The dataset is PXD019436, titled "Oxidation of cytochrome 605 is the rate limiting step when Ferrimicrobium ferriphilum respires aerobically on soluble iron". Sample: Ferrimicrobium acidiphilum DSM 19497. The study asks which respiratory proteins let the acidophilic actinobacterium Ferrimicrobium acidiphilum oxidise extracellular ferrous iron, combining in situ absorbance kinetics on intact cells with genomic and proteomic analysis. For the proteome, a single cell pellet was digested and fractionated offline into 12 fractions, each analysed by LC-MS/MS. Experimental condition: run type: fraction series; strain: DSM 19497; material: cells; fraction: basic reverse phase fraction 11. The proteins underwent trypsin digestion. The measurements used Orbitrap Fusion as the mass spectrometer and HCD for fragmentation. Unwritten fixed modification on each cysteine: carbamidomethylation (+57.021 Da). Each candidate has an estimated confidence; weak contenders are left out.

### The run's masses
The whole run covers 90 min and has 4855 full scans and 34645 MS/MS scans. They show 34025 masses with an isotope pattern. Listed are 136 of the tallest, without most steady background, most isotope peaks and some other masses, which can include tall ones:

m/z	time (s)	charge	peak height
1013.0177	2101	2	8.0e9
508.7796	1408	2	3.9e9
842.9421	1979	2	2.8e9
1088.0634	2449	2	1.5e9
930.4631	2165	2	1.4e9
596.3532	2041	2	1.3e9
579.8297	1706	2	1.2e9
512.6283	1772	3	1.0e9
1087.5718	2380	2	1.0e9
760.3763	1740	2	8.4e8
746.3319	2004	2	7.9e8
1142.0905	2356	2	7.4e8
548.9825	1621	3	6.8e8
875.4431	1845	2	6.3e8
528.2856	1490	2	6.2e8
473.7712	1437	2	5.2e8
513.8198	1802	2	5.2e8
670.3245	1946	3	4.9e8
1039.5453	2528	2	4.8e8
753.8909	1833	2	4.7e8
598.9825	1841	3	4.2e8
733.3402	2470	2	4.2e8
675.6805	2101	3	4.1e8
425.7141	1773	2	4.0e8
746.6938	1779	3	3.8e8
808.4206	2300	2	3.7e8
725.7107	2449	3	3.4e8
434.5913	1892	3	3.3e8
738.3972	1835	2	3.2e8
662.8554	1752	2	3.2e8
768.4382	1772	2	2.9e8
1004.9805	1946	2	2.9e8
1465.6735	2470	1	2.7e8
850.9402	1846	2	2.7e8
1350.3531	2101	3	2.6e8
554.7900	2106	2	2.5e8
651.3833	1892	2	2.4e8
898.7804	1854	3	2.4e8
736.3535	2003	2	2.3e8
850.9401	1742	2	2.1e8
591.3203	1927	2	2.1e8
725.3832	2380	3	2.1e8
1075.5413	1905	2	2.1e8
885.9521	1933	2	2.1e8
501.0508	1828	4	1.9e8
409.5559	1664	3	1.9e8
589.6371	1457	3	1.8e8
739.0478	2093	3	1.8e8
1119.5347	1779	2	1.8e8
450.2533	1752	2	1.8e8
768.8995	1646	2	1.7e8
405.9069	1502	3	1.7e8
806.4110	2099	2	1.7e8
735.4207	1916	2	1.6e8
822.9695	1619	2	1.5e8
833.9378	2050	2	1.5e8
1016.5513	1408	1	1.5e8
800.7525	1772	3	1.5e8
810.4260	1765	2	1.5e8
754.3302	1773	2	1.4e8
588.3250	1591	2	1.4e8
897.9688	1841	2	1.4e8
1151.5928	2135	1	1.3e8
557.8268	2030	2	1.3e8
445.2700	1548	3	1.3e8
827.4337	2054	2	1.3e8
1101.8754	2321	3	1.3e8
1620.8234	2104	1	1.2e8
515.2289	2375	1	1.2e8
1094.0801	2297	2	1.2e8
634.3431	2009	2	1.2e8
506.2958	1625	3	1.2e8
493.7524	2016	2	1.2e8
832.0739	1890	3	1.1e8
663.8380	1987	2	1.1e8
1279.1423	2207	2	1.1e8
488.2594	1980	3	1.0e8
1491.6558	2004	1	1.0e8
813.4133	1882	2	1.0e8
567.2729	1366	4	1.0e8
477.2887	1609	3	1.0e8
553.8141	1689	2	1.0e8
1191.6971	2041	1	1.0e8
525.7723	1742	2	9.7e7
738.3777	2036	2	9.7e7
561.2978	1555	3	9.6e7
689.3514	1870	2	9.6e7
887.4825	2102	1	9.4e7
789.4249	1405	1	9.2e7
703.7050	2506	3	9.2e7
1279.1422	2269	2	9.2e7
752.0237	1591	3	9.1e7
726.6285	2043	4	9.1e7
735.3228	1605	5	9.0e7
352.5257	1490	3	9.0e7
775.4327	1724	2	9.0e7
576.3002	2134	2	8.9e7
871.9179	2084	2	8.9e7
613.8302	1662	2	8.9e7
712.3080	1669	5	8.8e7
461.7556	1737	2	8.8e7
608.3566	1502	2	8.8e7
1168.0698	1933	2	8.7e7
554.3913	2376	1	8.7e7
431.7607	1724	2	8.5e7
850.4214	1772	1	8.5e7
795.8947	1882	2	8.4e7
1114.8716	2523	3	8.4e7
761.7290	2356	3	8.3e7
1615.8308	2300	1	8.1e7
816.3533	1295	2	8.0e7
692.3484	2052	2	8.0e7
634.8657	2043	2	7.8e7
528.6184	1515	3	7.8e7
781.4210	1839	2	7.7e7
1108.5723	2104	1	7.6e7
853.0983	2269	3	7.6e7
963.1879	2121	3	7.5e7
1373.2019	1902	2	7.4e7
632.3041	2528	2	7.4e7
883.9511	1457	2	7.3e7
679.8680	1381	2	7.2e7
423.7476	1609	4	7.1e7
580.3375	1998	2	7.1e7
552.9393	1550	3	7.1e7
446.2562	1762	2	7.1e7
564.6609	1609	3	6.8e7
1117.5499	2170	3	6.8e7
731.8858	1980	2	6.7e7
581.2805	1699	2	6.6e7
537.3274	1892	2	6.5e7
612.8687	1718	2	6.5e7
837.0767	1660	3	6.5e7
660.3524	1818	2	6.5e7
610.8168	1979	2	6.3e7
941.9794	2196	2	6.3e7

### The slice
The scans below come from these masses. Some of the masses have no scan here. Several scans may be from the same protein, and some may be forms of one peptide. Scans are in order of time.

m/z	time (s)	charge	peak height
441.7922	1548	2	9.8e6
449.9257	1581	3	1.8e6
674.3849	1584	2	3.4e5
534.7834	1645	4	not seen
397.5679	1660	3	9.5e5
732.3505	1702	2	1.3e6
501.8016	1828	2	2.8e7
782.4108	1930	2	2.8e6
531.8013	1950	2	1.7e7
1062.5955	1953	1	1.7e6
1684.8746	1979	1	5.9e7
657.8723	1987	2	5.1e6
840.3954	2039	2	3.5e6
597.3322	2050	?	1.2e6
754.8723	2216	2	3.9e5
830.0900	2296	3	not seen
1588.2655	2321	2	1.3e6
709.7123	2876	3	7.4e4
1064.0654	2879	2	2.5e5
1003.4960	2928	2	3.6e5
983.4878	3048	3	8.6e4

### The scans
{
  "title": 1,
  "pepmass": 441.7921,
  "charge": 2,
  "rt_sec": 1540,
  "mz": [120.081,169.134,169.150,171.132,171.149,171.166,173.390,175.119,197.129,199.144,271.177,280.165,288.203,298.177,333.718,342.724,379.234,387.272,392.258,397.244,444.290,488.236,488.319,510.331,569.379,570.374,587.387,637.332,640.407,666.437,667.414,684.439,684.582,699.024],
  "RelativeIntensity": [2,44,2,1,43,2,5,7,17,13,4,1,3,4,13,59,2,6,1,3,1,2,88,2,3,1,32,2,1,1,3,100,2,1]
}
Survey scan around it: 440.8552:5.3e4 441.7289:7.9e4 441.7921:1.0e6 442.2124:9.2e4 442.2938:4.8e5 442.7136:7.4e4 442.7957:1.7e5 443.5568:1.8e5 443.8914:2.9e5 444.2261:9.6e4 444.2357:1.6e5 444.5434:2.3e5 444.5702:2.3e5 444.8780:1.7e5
Fragment annotation: 169.134 (internal VP-28); 171.149 (a2); 175.119 (y1); 197.129 (internal VP); 199.144 (b2); 271.177 (y2-17); 280.165 (internal PVT-18); 288.203 (y2); 298.177 (internal PVT); 333.718 (y6-18^2); 342.724 (y6^2); 387.272 (y3); 392.258 (y7^2); 397.244 (internal VPVT); 488.319 (y4); 510.331 (internal PVTVI); 569.379 (y5-18); 587.387 (y5); 667.414 (y6-17); 684.439 (y6)
Putative peptide: VVPVTVIR
P(correct): 99%

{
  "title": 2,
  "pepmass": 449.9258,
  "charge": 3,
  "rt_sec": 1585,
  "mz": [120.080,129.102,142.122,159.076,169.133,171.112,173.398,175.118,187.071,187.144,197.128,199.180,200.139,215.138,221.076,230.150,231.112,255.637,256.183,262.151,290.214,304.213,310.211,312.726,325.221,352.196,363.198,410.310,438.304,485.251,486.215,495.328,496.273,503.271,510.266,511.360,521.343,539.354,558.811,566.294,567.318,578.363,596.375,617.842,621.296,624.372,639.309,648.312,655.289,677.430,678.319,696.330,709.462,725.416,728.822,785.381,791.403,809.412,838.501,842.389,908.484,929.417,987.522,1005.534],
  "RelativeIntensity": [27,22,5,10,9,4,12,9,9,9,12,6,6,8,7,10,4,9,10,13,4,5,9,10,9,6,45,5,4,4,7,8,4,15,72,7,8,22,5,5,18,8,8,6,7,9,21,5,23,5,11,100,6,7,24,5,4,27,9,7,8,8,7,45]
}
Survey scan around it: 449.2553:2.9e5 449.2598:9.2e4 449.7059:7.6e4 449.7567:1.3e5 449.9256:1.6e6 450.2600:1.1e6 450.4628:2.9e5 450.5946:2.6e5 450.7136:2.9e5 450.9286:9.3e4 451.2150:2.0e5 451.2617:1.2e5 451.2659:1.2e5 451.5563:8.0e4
Fragment annotation: 120.080 (imm. F); 159.076 (internal GQ[Deamidated]-28); 171.112 (internal LG); 175.118 (y1); 187.071 (internal GQ[Deamidated]); 187.144 (a2); 197.128 (b2-18); 215.138 (b2); 230.150 (internal TK); 255.637 (y4^2); 262.151 (y2); 310.211 (internal PVL); 325.221 (b3-18); 363.198 (y3); 438.304 (internal KPVL); 496.273 (internal PVLGQ[Deamidated]); 503.271 (y9^2); 510.266 (y4); 511.360 (a5); 521.343 (b5-18); 539.354 (b5); 558.811 (y10-17^2); 567.318 (y10^2); 617.842 (y11^2); 621.296 (y5-18); 639.309 (y5); 678.319 (y6-18); 696.330 (y6); 709.462 (b7); 791.403 (y7-18); 809.412 (y7); 838.501 (b8); 908.484 (y8); 987.522 (y9-18); 1005.534 (y9)
Putative peptide: LTKPVLGQ[Deamidated]FTSR
P(correct): 99%

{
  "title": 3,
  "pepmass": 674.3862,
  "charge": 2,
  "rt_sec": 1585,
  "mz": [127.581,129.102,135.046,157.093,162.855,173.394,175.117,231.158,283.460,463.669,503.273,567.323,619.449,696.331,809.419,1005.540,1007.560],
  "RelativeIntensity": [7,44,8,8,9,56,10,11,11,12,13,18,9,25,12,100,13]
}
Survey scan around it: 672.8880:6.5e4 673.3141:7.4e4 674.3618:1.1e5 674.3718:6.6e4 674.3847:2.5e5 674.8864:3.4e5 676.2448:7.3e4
The same neutral mass as scan 2, at another charge and at about the same time. Recurring here: scan 2's y1, y6, y7, y9, y9^2 and y10^2.
Fragment annotation: 175.117 (y1); 503.273 (y9^2); 567.323 (y10^2); 696.331 (y6); 809.419 (y7); 1005.540 (y9)
Putative peptide: LTKPVLGQ[Deamidated]FTSR
P(correct): 85%

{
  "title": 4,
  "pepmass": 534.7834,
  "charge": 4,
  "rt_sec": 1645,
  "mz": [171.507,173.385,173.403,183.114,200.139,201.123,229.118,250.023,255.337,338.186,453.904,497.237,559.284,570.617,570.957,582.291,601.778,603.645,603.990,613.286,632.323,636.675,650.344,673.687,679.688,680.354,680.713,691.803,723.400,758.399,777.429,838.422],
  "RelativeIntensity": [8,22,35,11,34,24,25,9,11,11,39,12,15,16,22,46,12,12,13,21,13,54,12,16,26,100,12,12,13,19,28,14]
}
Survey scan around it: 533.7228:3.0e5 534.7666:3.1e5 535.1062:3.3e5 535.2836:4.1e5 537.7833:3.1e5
Fragment annotation: 201.123 (a2); 229.118 (b2); 453.904 (y12^3); 497.237 (y8^2); 582.291 (y10^2); 603.645 (y17^3); 613.286 (y4); 636.675 (y18^3); 679.688 (y19^3); 680.354 (y12^2); 758.399 (y14^2); 777.429 (b8)
Putative peptide: VEVVGHGVPVGLGSHVHWDR
P(correct): 90%

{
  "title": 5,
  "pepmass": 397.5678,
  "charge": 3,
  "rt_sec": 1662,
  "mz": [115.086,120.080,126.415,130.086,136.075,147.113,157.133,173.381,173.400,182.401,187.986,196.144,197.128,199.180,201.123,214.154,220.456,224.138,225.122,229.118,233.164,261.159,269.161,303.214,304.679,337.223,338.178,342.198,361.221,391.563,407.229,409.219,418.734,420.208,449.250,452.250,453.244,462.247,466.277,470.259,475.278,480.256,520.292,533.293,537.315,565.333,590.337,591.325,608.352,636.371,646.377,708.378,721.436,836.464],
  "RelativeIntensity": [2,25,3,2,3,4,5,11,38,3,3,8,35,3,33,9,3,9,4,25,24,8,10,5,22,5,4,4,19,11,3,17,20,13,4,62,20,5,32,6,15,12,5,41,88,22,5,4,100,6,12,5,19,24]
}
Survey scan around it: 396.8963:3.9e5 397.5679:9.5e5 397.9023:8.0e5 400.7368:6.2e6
Fragment annotation: 130.086 (y1-17); 136.075 (imm. Y); 147.113 (y1); 201.123 (internal LD-28); 214.154 (a2); 224.138 (b2-18); 225.122 (b2-17); 229.118 (internal LD); 269.161 (y4^2); 303.214 (y2); 304.679 (y5^2); 337.223 (b3-18); 361.221 (y6^2); 391.563 (parent-18^3); 418.734 (y7^2); 449.250 (y3-17); 452.250 (b4-18); 462.247 (internal AAYR); 466.277 (y3); 470.259 (b4); 475.278 (y8^2); 520.292 (y4-17); 537.315 (y4); 565.333 (b5-18); 591.325 (y5-17); 608.352 (y5); 636.371 (b6-18); 721.436 (y6); 836.464 (y7)
Putative peptide: QLLDIAAYRK
P(correct): 99%

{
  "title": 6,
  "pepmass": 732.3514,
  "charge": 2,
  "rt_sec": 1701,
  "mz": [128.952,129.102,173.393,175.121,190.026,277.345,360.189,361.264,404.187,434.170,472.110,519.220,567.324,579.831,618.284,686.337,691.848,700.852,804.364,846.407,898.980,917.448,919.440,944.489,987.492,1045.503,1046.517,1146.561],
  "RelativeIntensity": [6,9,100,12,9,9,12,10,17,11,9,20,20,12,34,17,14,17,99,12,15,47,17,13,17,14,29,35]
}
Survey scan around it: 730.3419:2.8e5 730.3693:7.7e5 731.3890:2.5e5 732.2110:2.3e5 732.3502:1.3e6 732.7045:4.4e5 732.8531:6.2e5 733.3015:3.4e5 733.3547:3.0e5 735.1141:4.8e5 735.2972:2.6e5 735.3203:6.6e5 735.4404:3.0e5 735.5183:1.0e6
Fragment annotation: 175.121 (y1); 404.187 (y3); 434.170 (internal GM[Oxidation]TQ); 519.220 (y4); 618.284 (y5); 804.364 (y6); 846.407 (b7); 917.448 (y7); 1045.503 (y8); 1146.561 (y9)
Putative peptide: IGM[Oxidation]TQIWVDNDR
P(correct): 99%

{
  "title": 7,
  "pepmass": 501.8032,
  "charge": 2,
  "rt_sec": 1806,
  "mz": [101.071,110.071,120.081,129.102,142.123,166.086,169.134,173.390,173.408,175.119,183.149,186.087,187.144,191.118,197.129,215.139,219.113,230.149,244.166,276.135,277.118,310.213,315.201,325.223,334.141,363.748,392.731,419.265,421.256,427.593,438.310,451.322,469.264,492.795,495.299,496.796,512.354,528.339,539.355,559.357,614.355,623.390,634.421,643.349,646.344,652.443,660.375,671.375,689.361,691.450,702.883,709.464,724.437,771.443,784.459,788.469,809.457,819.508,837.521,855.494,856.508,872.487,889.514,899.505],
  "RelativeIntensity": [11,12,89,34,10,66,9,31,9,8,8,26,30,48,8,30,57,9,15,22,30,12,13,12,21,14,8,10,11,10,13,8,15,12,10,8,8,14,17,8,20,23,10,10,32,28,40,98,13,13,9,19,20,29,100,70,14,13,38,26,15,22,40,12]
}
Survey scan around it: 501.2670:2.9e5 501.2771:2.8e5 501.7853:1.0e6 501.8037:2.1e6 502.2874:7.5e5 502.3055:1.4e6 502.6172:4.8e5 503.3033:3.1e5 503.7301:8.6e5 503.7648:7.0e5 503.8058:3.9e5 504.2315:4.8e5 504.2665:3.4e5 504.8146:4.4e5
Relative to scan 2, the neutral mass is about 345.16 Da lighter. The peaks in common include that scan's b2, b5 and b7. Shifted by that mass: scan 2's y9 to 660.375 (y6 here).
Fragment annotation: 101.071 (imm. Q); 120.081 (imm. F); 166.086 (y1); 186.087 (internal GQ); 187.144 (a2); 197.129 (b2-18); 215.139 (b2); 230.149 (internal TK); 276.135 (y2-18); 277.118 (y2-17); 310.213 (internal PVL); 325.223 (b3-18); 334.141 (y3-17); 419.265 (b8^2); 438.310 (internal KPVL); 492.795 (parent-18^2); 539.355 (b5); 634.421 (b6-18); 643.349 (y6-17); 652.443 (b6); 660.375 (y6); 691.450 (b7-18); 709.464 (b7); 771.443 (y7-17); 788.469 (y7); 819.508 (b8-18); 837.521 (b8); 872.487 (y8-17); 889.514 (y8)
Putative peptide: LTKPVLGQF
P(correct): 99%

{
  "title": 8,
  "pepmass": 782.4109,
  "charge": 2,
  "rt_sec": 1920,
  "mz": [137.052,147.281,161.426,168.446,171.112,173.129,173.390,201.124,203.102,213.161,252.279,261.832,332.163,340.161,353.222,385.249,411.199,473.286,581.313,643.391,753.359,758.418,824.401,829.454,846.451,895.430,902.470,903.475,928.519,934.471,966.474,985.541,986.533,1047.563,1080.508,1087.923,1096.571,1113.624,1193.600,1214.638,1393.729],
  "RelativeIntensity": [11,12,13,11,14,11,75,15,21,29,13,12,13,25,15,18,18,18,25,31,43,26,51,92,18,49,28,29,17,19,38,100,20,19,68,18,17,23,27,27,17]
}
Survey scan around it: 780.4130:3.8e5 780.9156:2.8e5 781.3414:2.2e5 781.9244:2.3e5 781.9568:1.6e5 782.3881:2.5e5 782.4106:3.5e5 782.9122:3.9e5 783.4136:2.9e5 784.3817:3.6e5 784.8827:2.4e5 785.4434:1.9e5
Fragment annotation: 203.102 (b2); 332.163 (b3-18); 473.286 (y4); 643.391 (y6); 758.418 (y7); 829.454 (y8); 928.519 (y9); 985.541 (y10); 1096.571 (y11-17); 1214.638 (y12)
Putative peptide: TTFTQGVADGLGIQR
P(correct): 99%

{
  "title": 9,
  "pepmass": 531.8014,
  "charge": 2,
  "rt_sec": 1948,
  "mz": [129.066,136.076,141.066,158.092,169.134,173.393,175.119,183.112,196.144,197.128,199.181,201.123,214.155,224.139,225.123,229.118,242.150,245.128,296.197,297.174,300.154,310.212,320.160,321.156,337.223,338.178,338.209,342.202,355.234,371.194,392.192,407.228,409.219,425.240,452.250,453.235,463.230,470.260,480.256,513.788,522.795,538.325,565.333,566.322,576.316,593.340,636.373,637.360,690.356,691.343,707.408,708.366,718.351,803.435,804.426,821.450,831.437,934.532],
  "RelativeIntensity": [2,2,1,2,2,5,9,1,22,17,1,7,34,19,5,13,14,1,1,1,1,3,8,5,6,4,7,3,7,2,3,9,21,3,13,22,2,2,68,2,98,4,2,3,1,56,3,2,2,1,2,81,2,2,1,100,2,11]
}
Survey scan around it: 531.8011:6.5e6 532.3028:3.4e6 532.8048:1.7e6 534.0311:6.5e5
Relative to scan 5, the neutral mass is about 128.09 Da lighter. Shared peaks include that scan's b4. Moved by the same mass: that scan's y2 to 175.119 (y1 here), y3 to 338.178 (y2 here), y4 to 409.219 (y3 here), y5 to 480.256 (y4 here), y6 to 593.340 (y5 here).
Fragment annotation: 136.076 (imm. Y); 158.092 (y1-17); 175.119 (y1); 201.123 (internal LD-28); 214.155 (a2); 224.139 (b2-18); 225.123 (b2-17); 229.118 (internal LD); 242.150 (b2); 297.174 (y5^2); 300.154 (internal DIA); 321.156 (y2-17); 337.223 (b3-18); 338.178 (y2); 338.209 (b3-17); 342.202 (internal LLD); 355.234 (b3); 371.194 (internal DIAA); 392.192 (y3-17); 409.219 (y3); 452.250 (b4-18); 453.235 (b4-17); 463.230 (y4-17); 470.260 (b4); 480.256 (y4); 522.795 (parent-18^2); 565.333 (b5-18); 566.322 (b5-17); 576.316 (y5-17); 593.340 (y5); 636.373 (b6-18); 637.360 (b6-17); 690.356 (y6-18); 691.343 (y6-17); 707.408 (b7-18); 708.366 (y6); 803.435 (y7-18); 804.426 (y7-17); 821.450 (y7); 934.532 (y8)
Putative peptide: QLLDIAAYR
P(correct): 99%

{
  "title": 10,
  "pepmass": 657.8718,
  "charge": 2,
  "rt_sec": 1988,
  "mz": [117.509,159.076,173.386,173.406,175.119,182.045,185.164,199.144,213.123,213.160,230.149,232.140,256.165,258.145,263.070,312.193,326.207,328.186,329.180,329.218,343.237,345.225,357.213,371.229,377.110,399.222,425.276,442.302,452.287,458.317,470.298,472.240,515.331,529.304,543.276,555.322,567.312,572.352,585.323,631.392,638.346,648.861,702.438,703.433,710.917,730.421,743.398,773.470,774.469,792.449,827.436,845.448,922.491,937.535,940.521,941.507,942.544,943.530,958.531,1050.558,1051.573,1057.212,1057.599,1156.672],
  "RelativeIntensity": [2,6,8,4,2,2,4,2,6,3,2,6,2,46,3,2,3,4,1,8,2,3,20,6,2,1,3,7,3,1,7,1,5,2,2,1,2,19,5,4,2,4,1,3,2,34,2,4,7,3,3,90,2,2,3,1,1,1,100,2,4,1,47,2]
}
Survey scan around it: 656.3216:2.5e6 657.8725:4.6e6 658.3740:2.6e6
Fragment annotation: 159.076 (b2); 175.119 (y1); 185.164 (internal VL-28); 199.144 (internal VV); 213.160 (internal VL); 230.149 (a3); 232.140 (y2); 256.165 (internal GVV); 258.145 (b3); 328.186 (internal VLD); 329.218 (a4); 345.225 (y3); 357.213 (b4); 399.222 (internal VLDA); 442.302 (a5); 452.287 (b5-18); 470.298 (b5); 515.331 (y5); 529.304 (y11^2); 555.322 (y6-17); 567.312 (b6-18); 572.352 (y6); 585.323 (b6); 638.346 (b7-18); 648.861 (parent-18^2); 730.421 (y8); 743.398 (b8); 827.436 (y9-18); 845.448 (y9); 940.521 (y10-18); 941.507 (y10-17); 958.531 (y10); 1057.599 (y11); 1156.672 (y12)
Putative peptide: TGVVLDASGGLLGR
P(correct): 99%

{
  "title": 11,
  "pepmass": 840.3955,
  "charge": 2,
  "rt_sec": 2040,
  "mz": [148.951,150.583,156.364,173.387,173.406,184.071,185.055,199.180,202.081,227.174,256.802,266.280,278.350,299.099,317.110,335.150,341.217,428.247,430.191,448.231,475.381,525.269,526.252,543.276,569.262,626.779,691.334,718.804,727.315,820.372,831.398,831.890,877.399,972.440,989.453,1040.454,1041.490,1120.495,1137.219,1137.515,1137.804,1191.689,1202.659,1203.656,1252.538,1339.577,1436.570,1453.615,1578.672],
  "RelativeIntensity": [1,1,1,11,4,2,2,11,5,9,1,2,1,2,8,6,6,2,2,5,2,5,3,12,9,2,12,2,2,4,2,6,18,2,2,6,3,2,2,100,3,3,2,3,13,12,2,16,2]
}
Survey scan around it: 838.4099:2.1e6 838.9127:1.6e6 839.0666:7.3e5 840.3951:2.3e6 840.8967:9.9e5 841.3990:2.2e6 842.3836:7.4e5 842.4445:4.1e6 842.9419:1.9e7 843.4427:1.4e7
Fragment annotation: 184.071 (internal NS-18); 199.180 (a2); 202.081 (internal NS); 227.174 (b2); 299.099 (internal NSD-18); 317.110 (internal NSD); 335.150 (y2); 341.217 (b3); 428.247 (b4); 430.191 (y7-18^2); 448.231 (y3); 525.269 (b5-18); 526.252 (b5-17); 543.276 (b5); 569.262 (y9^2); 626.779 (y10^2); 691.334 (y5); 718.804 (y12-17^2); 727.315 (y12^2); 820.372 (y6); 831.398 (parent-18^2); 831.890 (parent-17^2); 877.399 (y7); 972.440 (b9-17); 989.453 (b9); 1040.454 (y8); 1120.495 (y9-17); 1137.515 (y9); 1252.538 (y10); 1339.577 (y11); 1436.570 (y12-17); 1453.615 (y12)
Putative peptide: LLNSDPYGEGWICR
P(correct): 99%

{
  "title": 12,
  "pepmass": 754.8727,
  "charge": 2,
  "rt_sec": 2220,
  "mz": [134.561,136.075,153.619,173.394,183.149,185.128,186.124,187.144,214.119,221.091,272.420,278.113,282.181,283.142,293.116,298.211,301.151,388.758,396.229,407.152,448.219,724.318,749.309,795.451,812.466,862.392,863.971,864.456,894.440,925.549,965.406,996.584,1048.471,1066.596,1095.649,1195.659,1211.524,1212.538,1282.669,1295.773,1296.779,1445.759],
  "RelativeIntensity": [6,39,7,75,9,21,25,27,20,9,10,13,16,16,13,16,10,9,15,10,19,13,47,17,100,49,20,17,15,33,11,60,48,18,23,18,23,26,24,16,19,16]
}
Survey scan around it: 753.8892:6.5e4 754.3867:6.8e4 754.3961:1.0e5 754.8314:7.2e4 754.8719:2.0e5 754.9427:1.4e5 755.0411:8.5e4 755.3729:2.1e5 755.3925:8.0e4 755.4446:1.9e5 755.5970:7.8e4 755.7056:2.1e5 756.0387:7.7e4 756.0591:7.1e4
Fragment annotation: 136.075 (imm. Y); 185.128 (b2); 298.211 (b3); 448.219 (y4); 749.309 (y7); 862.392 (y8); 1048.471 (y9); 1211.524 (y10)
Putative peptide: IALYWIGEDGSER
P(correct): 99%
Likely co-fragmented peptide: NVSLVALPAEAGIVR [z=2] - 214.119 (b2); 301.151 (b3); 812.466 (y8); 925.549 (y9); 996.584 (y10); 1095.649 (y11); 1295.773 (y13)

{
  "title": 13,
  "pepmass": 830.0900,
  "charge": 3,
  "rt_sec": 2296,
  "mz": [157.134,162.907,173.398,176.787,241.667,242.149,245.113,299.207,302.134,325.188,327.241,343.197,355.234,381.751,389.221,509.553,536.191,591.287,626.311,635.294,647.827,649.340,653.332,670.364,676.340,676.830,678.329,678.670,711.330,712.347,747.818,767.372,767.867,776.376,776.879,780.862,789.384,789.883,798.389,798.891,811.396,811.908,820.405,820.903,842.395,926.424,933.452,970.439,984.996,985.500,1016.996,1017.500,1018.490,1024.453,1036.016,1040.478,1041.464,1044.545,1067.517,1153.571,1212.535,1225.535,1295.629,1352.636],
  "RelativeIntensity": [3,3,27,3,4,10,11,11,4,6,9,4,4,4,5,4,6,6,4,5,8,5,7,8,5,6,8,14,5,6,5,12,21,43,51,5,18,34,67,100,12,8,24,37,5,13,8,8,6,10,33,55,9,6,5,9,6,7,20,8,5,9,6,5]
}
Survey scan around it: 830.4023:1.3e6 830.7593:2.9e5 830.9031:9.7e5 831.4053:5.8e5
Fragment annotation: 157.134 (a2); 242.149 (b3); 327.241 (a4); 355.234 (b4); 635.294 (y5); 984.996 (y18-64^2); 985.500 (y18-64^2 M+1); 1016.996 (y18^2); 1017.500 (y18^2 M+1); 1067.517 (y19^2)
Putative peptide: LAGITPAGVICEVVTEDKQNM[Oxidation]AR
P(correct): 60%

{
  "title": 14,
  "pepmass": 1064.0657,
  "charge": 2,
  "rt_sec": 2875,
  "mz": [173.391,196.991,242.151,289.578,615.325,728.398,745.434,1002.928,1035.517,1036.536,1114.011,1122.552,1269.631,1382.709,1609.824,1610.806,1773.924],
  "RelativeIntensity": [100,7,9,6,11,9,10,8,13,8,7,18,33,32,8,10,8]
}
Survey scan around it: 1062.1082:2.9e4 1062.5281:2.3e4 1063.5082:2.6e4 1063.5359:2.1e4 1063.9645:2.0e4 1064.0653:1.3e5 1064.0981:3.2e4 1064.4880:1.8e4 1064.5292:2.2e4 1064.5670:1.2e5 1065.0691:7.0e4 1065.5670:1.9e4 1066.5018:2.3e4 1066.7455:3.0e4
Fragment annotation: 242.151 (b3); 615.325 (b6-17); 728.398 (b7-17); 745.434 (b7); 1035.517 (y10); 1122.552 (y11); 1269.631 (y12); 1382.709 (y13); 1609.824 (y15)
Putative peptide: IGAIYNIIFSGFSANALAER
P(correct): 90%

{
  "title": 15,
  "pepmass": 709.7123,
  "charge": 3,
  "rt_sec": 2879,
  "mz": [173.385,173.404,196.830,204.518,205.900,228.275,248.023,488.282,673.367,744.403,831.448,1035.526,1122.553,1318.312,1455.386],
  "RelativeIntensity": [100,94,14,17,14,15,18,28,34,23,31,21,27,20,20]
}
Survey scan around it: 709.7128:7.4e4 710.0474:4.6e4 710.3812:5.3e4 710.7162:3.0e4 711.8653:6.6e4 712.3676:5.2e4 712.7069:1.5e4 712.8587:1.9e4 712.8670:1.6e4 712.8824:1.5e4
Fragment annotation: 488.282 (y4); 673.367 (y6); 744.403 (y7); 831.448 (y8); 1035.526 (y10); 1122.553 (y11)
Putative peptide: IGAIYNIIFSGFSANALAER
P(correct): 90%

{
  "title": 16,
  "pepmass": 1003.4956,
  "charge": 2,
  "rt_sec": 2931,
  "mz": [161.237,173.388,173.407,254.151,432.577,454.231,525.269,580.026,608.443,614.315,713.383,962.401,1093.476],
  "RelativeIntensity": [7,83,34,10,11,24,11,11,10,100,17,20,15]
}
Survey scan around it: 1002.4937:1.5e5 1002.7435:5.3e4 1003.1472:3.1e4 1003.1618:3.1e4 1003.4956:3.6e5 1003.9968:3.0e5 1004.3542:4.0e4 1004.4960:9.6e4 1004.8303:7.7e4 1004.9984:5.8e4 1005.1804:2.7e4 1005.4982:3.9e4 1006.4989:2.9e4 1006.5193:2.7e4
Fragment annotation: 254.151 (internal VPG); 454.231 (internal PGVAE); 525.269 (internal PGVAEA); 614.315 (y7); 713.383 (y8); 962.401 (b9-18); 1093.476 (b10)
Putative peptide: LSTMEMESALLSVPGVAEAA
P(correct): 60%

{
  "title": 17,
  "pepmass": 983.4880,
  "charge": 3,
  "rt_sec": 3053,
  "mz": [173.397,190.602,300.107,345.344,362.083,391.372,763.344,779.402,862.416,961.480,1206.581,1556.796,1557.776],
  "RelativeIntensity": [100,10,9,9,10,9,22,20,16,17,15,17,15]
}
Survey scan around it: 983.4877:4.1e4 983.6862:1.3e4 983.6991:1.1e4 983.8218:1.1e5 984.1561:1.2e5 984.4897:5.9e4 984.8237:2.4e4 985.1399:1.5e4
Fragment annotation: 763.344 (y7); 862.416 (y8); 961.480 (y9); 1206.581 (b11); 1556.796 (y16)
Putative peptide: LSTMEMESALLSVPGVAEAAVVGVDDETK
P(correct): 60%

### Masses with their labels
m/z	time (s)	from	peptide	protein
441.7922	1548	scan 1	VVPVTVIR	rplC
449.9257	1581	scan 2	LTKPVLGQ[Deamidated]FTSR	rplC
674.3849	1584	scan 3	LTKPVLGQ[Deamidated]FTSR	rplC
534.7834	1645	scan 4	VEVVGHGVPVGLGSHVHWDR	aroC
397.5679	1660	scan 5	QLLDIAAYRK	gcvH1
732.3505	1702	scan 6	IGM[Oxidation]TQIWVDNDR	rplC
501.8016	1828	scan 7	LTKPVLGQF	rplC
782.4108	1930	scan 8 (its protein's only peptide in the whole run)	TTFTQGVADGLGIQR	tsaE (rests on one peptide)
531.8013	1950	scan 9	QLLDIAAYR	gcvH1
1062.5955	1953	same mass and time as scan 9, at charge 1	QLLDIAAYR	gcvH1
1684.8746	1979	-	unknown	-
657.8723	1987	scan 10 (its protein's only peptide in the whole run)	TGVVLDASGGLLGR	Epimerase family protein (A0A0D8FQI9) (rests on one peptide)
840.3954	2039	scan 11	LLNSDPYGEGWICR	gcvH1
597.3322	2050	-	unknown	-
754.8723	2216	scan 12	IALYWIGEDGSER	acsA1
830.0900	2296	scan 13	LAGITPAGVICEVVTEDKQNM[Oxidation]AR (uncertain)	ribBA, if the peptide is right
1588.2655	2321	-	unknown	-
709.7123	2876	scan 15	IGAIYNIIFSGFSANALAER	acsA1
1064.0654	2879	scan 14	IGAIYNIIFSGFSANALAER	acsA1
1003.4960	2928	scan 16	LSTMEMESALLSVPGVAEAA (uncertain)	acsA1, if the peptide is right
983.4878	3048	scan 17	LSTMEMESALLSVPGVAEAAVVGVDDETK (uncertain)	acsA1, if the peptide is right

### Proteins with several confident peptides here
- Scans 1, 2, 3, 6 and 7: 4 peptides of Large ribosomal subunit protein uL3 (rplC, A0A0D8FYR0). These scans cover residues 11-30 and 62-73 of its 215 residues.
- Scans 5, 9 and 11: 3 peptides of Glycine cleavage system H protein (gcvH1, A0A0D8FYA8). These scans cover residues 102-115 and 125-134 of its 139 residues.
- Scans 12, 14 and 15: 2 peptides of acetate--CoA ligase (acsA1, A0A0D8FU52). These scans cover residues 107-119 and 168-187 of its 655 residues. Scans 16 and 17 may belong here too.